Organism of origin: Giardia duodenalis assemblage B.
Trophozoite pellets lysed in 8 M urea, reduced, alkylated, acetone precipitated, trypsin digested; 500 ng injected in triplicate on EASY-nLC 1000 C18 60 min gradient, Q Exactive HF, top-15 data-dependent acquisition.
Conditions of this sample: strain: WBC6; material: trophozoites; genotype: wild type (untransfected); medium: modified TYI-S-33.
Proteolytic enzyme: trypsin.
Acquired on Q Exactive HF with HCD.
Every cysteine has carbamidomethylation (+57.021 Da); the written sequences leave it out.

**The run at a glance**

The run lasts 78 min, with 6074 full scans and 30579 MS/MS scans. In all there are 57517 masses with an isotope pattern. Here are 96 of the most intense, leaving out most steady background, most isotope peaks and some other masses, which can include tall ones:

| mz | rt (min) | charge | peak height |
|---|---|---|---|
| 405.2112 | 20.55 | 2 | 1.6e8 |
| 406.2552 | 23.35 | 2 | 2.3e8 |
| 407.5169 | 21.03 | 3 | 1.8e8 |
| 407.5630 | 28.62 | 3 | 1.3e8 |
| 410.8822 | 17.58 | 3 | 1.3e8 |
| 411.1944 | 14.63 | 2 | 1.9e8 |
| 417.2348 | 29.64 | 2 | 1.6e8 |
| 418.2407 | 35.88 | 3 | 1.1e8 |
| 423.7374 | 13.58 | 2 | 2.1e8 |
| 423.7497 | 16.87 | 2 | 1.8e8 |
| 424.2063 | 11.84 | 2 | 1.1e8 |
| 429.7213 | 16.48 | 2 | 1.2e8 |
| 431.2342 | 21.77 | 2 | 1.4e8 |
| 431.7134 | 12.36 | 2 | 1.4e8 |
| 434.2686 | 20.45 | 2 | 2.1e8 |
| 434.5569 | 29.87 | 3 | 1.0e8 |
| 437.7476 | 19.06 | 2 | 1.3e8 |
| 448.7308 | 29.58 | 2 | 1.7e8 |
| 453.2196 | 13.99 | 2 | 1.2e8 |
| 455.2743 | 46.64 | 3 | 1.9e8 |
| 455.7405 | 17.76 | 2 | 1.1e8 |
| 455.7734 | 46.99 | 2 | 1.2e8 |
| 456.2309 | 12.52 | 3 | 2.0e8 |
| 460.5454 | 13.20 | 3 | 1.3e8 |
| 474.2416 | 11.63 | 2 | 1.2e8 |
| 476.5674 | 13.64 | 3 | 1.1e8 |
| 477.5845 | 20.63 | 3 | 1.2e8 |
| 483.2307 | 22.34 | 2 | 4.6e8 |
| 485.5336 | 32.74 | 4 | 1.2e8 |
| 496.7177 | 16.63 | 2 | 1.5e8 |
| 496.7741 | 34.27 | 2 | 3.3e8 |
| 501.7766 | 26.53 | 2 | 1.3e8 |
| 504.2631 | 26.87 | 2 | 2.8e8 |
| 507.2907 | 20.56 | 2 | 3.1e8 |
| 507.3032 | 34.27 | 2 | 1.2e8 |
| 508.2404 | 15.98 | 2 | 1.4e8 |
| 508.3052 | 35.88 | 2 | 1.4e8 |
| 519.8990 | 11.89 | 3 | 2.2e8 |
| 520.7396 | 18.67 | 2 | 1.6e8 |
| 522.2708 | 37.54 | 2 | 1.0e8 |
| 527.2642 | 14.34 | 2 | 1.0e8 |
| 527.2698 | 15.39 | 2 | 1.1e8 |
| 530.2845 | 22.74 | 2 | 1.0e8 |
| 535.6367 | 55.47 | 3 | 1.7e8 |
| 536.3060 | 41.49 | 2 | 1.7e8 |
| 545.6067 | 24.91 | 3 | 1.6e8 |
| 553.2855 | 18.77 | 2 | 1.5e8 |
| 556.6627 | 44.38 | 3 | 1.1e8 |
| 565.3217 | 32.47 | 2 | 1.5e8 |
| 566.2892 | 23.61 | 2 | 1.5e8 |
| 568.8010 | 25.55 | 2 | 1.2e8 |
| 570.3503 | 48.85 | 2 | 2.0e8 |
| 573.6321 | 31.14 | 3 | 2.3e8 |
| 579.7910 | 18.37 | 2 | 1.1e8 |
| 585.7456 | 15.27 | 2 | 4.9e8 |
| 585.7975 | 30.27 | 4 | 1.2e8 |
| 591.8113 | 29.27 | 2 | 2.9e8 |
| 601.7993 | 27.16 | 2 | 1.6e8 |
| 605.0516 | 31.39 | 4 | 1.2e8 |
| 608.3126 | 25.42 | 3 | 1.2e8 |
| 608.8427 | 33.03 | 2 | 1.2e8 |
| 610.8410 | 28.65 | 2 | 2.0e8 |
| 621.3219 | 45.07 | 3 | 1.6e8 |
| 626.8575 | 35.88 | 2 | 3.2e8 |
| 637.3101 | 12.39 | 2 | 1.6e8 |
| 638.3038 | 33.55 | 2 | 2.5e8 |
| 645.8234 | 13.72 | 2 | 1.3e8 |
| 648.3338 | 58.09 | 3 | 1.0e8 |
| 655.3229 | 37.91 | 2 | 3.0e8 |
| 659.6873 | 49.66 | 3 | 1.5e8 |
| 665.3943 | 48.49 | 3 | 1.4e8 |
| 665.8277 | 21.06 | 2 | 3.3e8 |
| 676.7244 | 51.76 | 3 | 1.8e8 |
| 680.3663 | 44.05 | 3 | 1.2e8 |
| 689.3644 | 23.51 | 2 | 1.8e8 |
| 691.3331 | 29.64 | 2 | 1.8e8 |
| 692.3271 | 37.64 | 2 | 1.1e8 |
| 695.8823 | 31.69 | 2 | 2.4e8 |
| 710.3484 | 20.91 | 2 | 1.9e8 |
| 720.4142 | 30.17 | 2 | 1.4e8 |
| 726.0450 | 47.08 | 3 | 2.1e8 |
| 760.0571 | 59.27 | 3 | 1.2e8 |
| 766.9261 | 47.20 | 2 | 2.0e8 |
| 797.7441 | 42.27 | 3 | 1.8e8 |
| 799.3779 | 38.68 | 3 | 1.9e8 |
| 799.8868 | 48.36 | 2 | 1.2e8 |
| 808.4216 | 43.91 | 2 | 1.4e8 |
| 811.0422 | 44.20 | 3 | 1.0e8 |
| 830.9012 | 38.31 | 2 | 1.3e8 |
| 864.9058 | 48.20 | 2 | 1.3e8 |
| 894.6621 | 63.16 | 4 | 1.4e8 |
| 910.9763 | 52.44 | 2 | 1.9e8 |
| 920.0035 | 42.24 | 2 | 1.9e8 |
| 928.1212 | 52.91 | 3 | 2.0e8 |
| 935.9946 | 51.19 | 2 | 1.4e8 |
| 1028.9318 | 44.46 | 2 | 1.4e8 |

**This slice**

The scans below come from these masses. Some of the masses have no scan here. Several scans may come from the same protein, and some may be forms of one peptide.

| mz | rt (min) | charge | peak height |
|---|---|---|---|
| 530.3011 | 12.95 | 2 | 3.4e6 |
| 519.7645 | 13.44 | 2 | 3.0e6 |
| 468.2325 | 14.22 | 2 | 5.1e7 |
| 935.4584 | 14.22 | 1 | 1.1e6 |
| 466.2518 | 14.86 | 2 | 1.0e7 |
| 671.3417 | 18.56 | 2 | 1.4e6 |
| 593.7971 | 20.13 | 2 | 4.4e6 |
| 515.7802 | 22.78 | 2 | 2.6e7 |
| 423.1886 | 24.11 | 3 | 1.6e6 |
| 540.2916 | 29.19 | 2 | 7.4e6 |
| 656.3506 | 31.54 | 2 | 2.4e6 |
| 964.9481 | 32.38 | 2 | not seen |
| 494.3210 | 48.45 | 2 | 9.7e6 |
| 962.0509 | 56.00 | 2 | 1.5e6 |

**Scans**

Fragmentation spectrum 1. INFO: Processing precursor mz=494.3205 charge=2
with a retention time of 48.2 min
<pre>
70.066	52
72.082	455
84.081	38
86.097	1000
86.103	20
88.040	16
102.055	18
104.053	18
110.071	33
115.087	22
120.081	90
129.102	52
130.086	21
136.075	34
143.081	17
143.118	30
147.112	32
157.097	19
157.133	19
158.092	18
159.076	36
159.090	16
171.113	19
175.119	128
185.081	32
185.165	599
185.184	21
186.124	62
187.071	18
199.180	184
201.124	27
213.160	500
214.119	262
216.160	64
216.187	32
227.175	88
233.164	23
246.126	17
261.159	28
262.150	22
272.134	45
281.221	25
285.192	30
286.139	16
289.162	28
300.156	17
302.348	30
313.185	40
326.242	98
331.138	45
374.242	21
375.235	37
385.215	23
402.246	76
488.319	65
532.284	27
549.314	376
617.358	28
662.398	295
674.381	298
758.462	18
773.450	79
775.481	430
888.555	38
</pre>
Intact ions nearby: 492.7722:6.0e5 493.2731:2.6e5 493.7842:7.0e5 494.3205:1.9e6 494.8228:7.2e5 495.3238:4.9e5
Peak assignments: 175.119 = y1+, 289.162 = y2+, 402.246 = y3+, 549.314 = y4+, 662.398 = y5+, 775.481 = y6+, 213.160 = b2+, 326.242 = b3+, 158.092 = y1-NH3+, 272.134 = y2-NH3+, 385.215 = y3-NH3+, 532.284 = y4-NH3+, 758.462 = y6-NH3+, 185.165 = a2+, 199.180 = int(LL-CO), 227.175 = int(LL), 233.164 = int(IF-CO), 261.159 = int(IF), 374.242 = int(LIF), 72.082 = V immonium, 86.097 = L/I immonium, 120.081 = F immonium
First choice: VLLIFLNR, leaning; else VLIIFLNR, doubtful

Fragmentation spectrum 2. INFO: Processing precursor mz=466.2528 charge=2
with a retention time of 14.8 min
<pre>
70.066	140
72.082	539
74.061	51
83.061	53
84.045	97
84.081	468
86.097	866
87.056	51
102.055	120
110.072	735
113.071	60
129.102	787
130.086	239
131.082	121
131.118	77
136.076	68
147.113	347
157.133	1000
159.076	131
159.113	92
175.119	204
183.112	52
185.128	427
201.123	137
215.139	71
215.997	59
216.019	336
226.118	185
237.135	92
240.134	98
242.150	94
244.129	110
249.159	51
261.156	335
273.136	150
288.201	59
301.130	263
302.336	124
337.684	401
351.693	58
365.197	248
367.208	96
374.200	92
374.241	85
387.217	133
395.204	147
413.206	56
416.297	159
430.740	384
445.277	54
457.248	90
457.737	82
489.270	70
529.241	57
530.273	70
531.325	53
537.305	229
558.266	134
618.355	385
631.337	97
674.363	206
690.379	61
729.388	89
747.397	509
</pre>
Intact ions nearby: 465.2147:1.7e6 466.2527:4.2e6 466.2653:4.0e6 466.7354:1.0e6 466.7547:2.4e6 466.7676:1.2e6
Peak assignments: 147.113 = y1+, 261.156 = y2+, 374.241 = y3+, 537.305 = y4+, 674.363 = y5+, 337.684 = y5++, 387.217 = y6++, 430.740 = y7++, 159.076 = b2+, 395.204 = b4+, 558.266 = b5+, 129.102 = y1-H2O+, 130.086 = y1-NH3+, 244.129 = y2-NH3+, 240.134 = b3-H2O+, 131.082 = a2+, 367.208 = a4+, 530.273 = a5+, 457.248 = precursor-H2O++, 457.737 = precursor-NH3++, 237.135 = int(VH), 273.136 = int(HY-CO), 301.130 = int(HY), 72.082 = V immonium, 84.081 = K-NH3 immonium, 86.097 = L/I immonium, 87.056 = N immonium, 110.072 = H immonium, 136.076 = Y immonium
First choice: ASVHYLNK, confident

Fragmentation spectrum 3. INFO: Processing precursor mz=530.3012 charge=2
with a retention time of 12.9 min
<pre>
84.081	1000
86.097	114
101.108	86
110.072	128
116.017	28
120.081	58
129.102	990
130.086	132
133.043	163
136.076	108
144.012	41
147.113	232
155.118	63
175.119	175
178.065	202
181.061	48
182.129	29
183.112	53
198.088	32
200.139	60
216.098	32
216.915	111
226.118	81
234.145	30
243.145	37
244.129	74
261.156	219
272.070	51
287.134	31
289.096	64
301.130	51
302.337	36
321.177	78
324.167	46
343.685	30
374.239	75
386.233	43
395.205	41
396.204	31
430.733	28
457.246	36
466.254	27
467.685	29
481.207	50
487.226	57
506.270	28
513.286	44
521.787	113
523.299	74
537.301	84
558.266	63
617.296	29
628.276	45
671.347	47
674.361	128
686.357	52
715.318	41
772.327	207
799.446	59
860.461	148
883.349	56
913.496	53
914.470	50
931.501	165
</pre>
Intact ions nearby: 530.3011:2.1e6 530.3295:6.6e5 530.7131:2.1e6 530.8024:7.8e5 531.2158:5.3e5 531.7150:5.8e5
Compared with scan 2, this peptide measures about 128.10 Da heavier. Shared peaks include that scan's y1+, y2+, y3+, y4+, y5+ and y7++. Shifted by that mass: scan 2's b4+ to 523.299 (b5+ here), b5+ to 686.357 (b6+ here).
Peak assignments: 147.113 = y1+, 261.156 = y2+, 374.239 = y3+, 537.301 = y4+, 674.361 = y5+, 860.461 = y7+, 430.733 = y7++, 931.501 = y8+, 466.254 = y8++, 200.139 = b2+, 523.299 = b5+, 686.357 = b6+, 343.685 = b6++, 799.446 = b7+, 913.496 = b8+, 457.246 = b8++, 129.102 = y1-H2O+, 130.086 = y1-NH3+, 243.145 = y2-H2O+, 244.129 = y2-NH3+, 914.470 = y8-NH3+, 182.129 = b2-H2O+, 183.112 = b2-NH3+, 506.270 = b5-NH3+, 101.108 = a1+, 521.787 = precursor-NH3++, 324.167 = int(SVH), 395.205 = int(ASVH), 487.226 = int(SVHY), 513.286 = int(VHYL), 84.081 = K-NH3 immonium, 86.097 = L/I immonium, 110.072 = H immonium, 136.076 = Y immonium
First choice: KASVHYLNK, confident
Likely also present: CQGSFCSSK, charge 2, m/z 530.71; its peaks: 234.145 = y2+, 289.096 = b2+, 321.177 = y3+, 481.207 = y4+, 628.276 = y5+, 772.327 = y7+

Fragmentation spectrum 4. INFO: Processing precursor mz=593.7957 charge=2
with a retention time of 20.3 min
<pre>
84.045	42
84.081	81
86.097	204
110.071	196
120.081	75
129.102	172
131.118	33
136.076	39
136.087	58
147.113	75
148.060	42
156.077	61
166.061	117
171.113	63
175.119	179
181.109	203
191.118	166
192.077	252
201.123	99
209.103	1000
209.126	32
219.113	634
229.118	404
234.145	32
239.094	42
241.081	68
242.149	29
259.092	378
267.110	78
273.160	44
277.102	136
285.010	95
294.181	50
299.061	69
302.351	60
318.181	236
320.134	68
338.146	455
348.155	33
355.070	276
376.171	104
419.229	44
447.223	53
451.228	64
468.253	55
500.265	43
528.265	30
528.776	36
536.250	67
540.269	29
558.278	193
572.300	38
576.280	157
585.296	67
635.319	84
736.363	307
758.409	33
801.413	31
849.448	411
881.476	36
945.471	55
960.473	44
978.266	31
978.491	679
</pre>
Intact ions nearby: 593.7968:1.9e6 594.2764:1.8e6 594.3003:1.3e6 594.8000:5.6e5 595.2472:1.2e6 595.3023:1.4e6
Peak assignments: 175.119 = y1+, 536.250 = y4+, 635.319 = y5+, 736.363 = y6+, 849.448 = y7+, 978.491 = y8+, 558.278 = y9++, 209.103 = b2+, 338.146 = b3+, 451.228 = b4+, 960.473 = y8-H2O+, 320.134 = b3-H2O+, 181.109 = a2+, 201.123 = int(TV), 267.110 = int(HE), 84.045 = E-H2O immonium, 86.097 = L/I immonium, 110.071 = H immonium
First choice: AHEITVMTER, confident

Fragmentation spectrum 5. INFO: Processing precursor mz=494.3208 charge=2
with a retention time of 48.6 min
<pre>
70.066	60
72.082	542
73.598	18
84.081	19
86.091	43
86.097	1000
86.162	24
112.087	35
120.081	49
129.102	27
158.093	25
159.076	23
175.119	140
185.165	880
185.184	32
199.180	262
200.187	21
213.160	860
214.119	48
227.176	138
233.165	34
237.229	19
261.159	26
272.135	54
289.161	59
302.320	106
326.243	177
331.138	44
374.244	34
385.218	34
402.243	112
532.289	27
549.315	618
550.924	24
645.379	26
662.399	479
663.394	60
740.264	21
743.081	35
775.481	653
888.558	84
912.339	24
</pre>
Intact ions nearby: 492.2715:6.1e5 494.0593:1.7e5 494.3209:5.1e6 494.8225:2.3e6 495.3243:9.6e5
Peak assignments: 175.119 = y1+, 289.161 = y2+, 402.243 = y3+, 549.315 = y4+, 662.399 = y5+, 775.481 = y6+, 888.558 = y7+, 213.160 = b2+, 326.243 = b3+, 158.093 = y1-NH3+, 272.135 = y2-NH3+, 385.218 = y3-NH3+, 532.289 = y4-NH3+, 185.165 = a2+, 199.180 = int(LL-CO), 227.176 = int(LL), 233.165 = int(IF-CO), 261.159 = int(IF), 374.244 = int(LIF), 72.082 = V immonium, 86.097 = L/I immonium, 112.087 = R-NH3 immonium, 120.081 = F immonium
First choice: VLLIFLNR, leaning; else VLIIFLNR, doubtful

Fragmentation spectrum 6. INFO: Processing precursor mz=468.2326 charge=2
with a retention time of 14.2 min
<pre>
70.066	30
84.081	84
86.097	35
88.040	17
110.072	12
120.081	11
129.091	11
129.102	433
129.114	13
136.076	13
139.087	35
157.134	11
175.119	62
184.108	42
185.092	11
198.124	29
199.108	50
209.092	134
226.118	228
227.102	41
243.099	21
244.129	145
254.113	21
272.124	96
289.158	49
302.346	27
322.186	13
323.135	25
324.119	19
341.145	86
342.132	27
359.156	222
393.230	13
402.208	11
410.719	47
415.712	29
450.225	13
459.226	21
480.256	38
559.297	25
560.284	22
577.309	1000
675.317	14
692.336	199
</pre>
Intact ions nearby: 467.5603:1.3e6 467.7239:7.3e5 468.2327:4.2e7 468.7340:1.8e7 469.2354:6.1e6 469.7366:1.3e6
Peak assignments: 175.119 = y1+, 322.186 = y2+, 480.256 = y4+, 577.309 = y5+, 289.158 = y5++, 692.336 = y6+, 410.719 = y7++, 244.129 = b2+, 359.156 = b3+, 272.124 = b5++, 559.297 = y5-H2O+, 560.284 = y5-NH3+, 402.208 = y7-NH3++, 226.118 = b2-H2O+, 227.102 = b2-NH3+, 341.145 = b3-H2O+, 342.132 = b3-NH3+, 88.040 = a1+, 459.226 = precursor-H2O++, 185.092 = int(PS), 70.066 = P immonium, 84.081 = K-NH3 immonium, 120.081 = F immonium, 129.114 = R immonium
First choice: DKDPSAFR, confident

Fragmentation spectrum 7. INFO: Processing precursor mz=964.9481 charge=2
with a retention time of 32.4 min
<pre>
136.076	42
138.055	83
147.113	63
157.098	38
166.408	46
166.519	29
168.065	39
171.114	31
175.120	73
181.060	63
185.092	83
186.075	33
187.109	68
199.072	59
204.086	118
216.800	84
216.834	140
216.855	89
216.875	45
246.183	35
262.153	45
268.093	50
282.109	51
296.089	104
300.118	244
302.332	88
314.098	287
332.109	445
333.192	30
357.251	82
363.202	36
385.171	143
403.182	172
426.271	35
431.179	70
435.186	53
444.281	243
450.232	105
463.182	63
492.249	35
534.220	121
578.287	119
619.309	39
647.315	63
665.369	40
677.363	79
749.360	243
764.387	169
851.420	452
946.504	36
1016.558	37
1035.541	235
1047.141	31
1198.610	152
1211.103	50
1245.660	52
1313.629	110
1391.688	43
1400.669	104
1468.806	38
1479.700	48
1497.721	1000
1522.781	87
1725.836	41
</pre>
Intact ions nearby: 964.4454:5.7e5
Peak assignments: 175.120 = y1+, 262.153 = y2+, 363.202 = y3+, 450.232 = y4+, 578.287 = y5+, 677.363 = y6+, 764.387 = y7+, 851.420 = y8+, 1035.541 = y10+, 1198.610 = y11+, 1313.629 = y12+, 1400.669 = y13+, 1497.721 = y14+, 749.360 = y14++, 332.109 = b3+, 431.179 = b4+, 946.504 = y9-H2O+, 1479.700 = y14-H2O+, 199.072 = b2-H2O+, 314.098 = b3-H2O+, 403.182 = a4+, 157.098 = int(PS-CO), 185.092 = int(PS), 187.109 = int(SV), 282.109 = int(PSD-H2O), 300.118 = int(PSD), 463.182 = int(PSDY), 534.220 = int(PSDYA), 136.076 = Y immonium
First choice: ESDVPSDYALSSVQSTSR selected as M+1, confident

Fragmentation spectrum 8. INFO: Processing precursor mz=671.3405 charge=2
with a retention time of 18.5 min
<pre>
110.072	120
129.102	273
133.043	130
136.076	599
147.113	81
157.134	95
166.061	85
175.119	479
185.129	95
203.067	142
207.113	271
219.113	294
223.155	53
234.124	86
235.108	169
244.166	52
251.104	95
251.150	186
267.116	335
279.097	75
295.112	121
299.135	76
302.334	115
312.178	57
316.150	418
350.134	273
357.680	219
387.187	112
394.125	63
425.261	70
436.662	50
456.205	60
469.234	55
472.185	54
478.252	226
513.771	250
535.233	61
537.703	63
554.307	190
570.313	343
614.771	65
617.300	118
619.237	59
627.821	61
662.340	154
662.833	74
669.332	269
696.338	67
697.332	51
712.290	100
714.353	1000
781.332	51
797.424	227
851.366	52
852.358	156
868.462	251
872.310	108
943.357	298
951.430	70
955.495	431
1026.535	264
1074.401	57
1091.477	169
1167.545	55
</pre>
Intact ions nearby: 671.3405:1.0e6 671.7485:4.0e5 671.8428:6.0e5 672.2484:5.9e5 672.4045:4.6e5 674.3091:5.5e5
Peak assignments: 175.119 = y1+, 312.178 = y2+, 425.261 = y3+, 554.307 = y4+, 669.332 = y5+, 797.424 = y6+, 868.462 = y7+, 955.495 = y8+, 478.252 = y8++, 1026.535 = y9+, 513.771 = y9++, 570.313 = y10++, 627.821 = y11++, 203.067 = b2+, 316.150 = b3+, 387.187 = b4+, 456.205 = b5-H2O+, 662.340 = precursor-H2O++, 662.833 = precursor-NH3++, 110.072 = H immonium
First choice: SDLASAKDELHR, confident

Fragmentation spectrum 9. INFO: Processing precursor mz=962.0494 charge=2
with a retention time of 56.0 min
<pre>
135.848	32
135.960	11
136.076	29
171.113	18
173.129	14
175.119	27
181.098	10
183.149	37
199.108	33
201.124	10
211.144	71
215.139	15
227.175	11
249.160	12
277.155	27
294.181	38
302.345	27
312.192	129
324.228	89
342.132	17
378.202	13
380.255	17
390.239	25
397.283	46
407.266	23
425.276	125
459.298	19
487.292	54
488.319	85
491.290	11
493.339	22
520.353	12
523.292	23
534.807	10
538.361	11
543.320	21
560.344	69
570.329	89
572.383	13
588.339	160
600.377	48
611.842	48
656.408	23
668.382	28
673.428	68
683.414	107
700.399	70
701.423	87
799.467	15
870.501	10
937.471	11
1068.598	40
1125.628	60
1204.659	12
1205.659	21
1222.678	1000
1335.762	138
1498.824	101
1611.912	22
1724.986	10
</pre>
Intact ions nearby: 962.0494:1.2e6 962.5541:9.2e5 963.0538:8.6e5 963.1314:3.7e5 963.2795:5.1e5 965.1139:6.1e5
Peak assignments: 175.119 = y1+, 488.319 = y4+, 700.399 = y6+, 799.467 = y7+, 870.501 = y8+, 1068.598 = y10+, 534.807 = y10++, 1125.628 = y11+, 1222.678 = y12+, 611.842 = y12++, 1335.762 = y13+, 668.382 = y13++, 1498.824 = y14+, 1611.912 = y15+, 1724.986 = y16+, 199.108 = b2+, 312.192 = b3+, 425.276 = b4+, 588.339 = b5+, 701.423 = b6+, 1204.659 = y12-H2O+, 1205.659 = y12-NH3+, 181.098 = b2-H2O+, 294.181 = b3-H2O+, 407.266 = b4-H2O+, 570.329 = b5-H2O+, 683.414 = b6-H2O+, 171.113 = a2+, 397.283 = a4+, 560.344 = a5+, 673.428 = a6+, 173.129 = int(SI-CO), 183.149 = int(PL-CO), 201.124 = int(SI), 211.144 = int(PL), 227.175 = int(LL), 249.160 = int(LY-CO), 277.155 = int(LY), 324.228 = int(PLL), 390.239 = int(LLY), 487.292 = int(PLLY), 600.377 = int(PLLYL), 136.076 = Y immonium
First choice: TPLLYLPGPTAVPDSILR, confident

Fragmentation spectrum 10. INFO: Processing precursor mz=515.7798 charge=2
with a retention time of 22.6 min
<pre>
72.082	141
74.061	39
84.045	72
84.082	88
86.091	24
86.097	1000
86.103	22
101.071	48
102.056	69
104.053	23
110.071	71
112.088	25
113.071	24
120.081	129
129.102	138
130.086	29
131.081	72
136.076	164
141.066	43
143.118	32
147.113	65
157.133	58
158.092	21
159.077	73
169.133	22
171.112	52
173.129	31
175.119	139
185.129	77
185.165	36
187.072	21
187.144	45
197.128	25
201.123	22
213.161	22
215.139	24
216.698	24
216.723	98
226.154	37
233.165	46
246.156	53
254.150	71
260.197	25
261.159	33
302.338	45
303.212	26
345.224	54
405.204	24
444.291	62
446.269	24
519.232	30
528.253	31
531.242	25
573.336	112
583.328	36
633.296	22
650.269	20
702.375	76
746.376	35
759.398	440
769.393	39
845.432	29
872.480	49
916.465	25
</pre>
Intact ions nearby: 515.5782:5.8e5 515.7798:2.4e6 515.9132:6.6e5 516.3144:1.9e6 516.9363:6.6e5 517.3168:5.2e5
Peak assignments: 175.119 = y1+, 246.156 = y2+, 345.224 = y3+, 444.291 = y4+, 573.336 = y5+, 702.375 = y6+, 759.398 = y7+, 872.480 = y8+, 159.077 = b2+, 158.092 = y1-NH3+, 141.066 = b2-H2O+, 254.150 = b3-H2O+, 131.081 = a2+, 143.118 = int(IG-CO), 171.112 = int(IG), 187.072 = int(GE), 187.144 = int(TI-CO), 197.128 = int(TI-H2O), 215.139 = int(TI), 72.082 = V immonium, 74.061 = T immonium, 84.045 = E-H2O immonium, 86.097 = L/I immonium, 102.056 = E immonium, 112.088 = R-NH3 immonium
First choice: GTIGEEVVAR, confident

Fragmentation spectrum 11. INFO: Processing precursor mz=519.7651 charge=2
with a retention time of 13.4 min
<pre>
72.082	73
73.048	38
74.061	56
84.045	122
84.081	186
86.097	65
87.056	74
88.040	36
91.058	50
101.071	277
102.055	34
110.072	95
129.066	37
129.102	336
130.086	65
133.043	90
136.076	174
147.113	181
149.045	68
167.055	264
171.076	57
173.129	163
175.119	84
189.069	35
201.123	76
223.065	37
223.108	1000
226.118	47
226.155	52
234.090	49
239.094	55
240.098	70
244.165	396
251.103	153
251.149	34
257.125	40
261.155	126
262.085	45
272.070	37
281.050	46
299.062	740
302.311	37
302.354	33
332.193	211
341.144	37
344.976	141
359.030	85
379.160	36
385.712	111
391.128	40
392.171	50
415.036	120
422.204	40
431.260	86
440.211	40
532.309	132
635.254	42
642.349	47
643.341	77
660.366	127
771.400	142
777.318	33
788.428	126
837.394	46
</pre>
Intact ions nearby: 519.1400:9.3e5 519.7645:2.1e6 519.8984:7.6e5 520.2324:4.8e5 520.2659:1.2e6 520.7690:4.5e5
Peak assignments: 147.113 = y1+, 261.155 = y2+, 332.193 = y3+, 431.260 = y4+, 532.309 = y5+, 660.366 = y6+, 788.428 = y7+, 251.103 = b2+, 379.160 = b3+, 129.102 = y1-H2O+, 130.086 = y1-NH3+, 643.341 = y6-NH3+, 771.400 = y7-NH3+, 385.712 = y7-H2O++, 223.108 = a2+, 72.082 = V immonium, 74.061 = T immonium, 84.045 = Q-NH3 immonium, 84.081 = K-NH3 immonium, 87.056 = N immonium, 101.071 = Q immonium, 136.076 = Y immonium
First choice: SYQQTVANK, confident

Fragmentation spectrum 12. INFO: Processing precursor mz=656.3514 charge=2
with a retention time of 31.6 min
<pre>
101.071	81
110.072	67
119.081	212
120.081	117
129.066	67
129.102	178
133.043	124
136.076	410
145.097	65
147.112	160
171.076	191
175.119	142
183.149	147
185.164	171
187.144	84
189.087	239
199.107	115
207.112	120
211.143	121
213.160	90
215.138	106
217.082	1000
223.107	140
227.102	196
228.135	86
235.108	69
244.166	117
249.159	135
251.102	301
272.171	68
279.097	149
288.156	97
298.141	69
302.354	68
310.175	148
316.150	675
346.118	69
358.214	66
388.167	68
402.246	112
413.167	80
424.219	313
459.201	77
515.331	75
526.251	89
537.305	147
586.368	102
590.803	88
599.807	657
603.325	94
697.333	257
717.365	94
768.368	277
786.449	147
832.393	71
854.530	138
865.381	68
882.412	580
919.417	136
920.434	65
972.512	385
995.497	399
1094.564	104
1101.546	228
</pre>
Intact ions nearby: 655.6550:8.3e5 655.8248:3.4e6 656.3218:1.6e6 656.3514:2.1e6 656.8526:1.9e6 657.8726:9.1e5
Peak assignments: 175.119 = y1+, 402.246 = y3+, 515.331 = y4+, 586.368 = y5+, 786.449 = y7+, 972.512 = y9+, 1101.546 = y10+, 599.807 = y11++, 211.143 = b2+, 526.251 = b5+, 590.803 = y11-H2O++, 183.149 = a2+, 413.167 = int(PEGE)
First choice: LPEGEEAAILNR, confident

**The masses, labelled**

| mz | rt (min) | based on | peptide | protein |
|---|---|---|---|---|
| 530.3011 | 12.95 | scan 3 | KASVHYLNK | LSU ribosomal protein L24E (A0A132NQS8) |
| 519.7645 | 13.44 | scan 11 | SYQQTVANK | - |
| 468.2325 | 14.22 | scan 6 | DKDPSAFR | - |
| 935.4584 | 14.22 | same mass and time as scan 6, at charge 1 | DKDPSAFR | - |
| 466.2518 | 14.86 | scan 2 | ASVHYLNK | LSU ribosomal protein L24E (A0A132NQS8) |
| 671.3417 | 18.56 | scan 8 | SDLASAKDELHR | - |
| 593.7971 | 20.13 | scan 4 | AHEITVMTER | - |
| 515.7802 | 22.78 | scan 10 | GTIGEEVVAR | - |
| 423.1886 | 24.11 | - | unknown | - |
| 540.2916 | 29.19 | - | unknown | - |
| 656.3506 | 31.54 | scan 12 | LPEGEEAAILNR | - |
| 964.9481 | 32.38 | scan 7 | ESDVPSDYALSSVQSTSR selected as M+1 | - |
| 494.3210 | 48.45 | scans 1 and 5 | VLLIFLNR (I or L uncertain) | LSU ribosomal protein L24E (A0A132NQS8) |
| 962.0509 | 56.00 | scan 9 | TPLLYLPGPTAVPDSILR | - |

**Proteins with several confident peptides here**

- Scans 1, 2, 3 and 5: 3 peptides of LSU ribosomal protein L24E (QR46_3640, A0A132NQS8). These scans cover residues 28-44 of its 102 residues.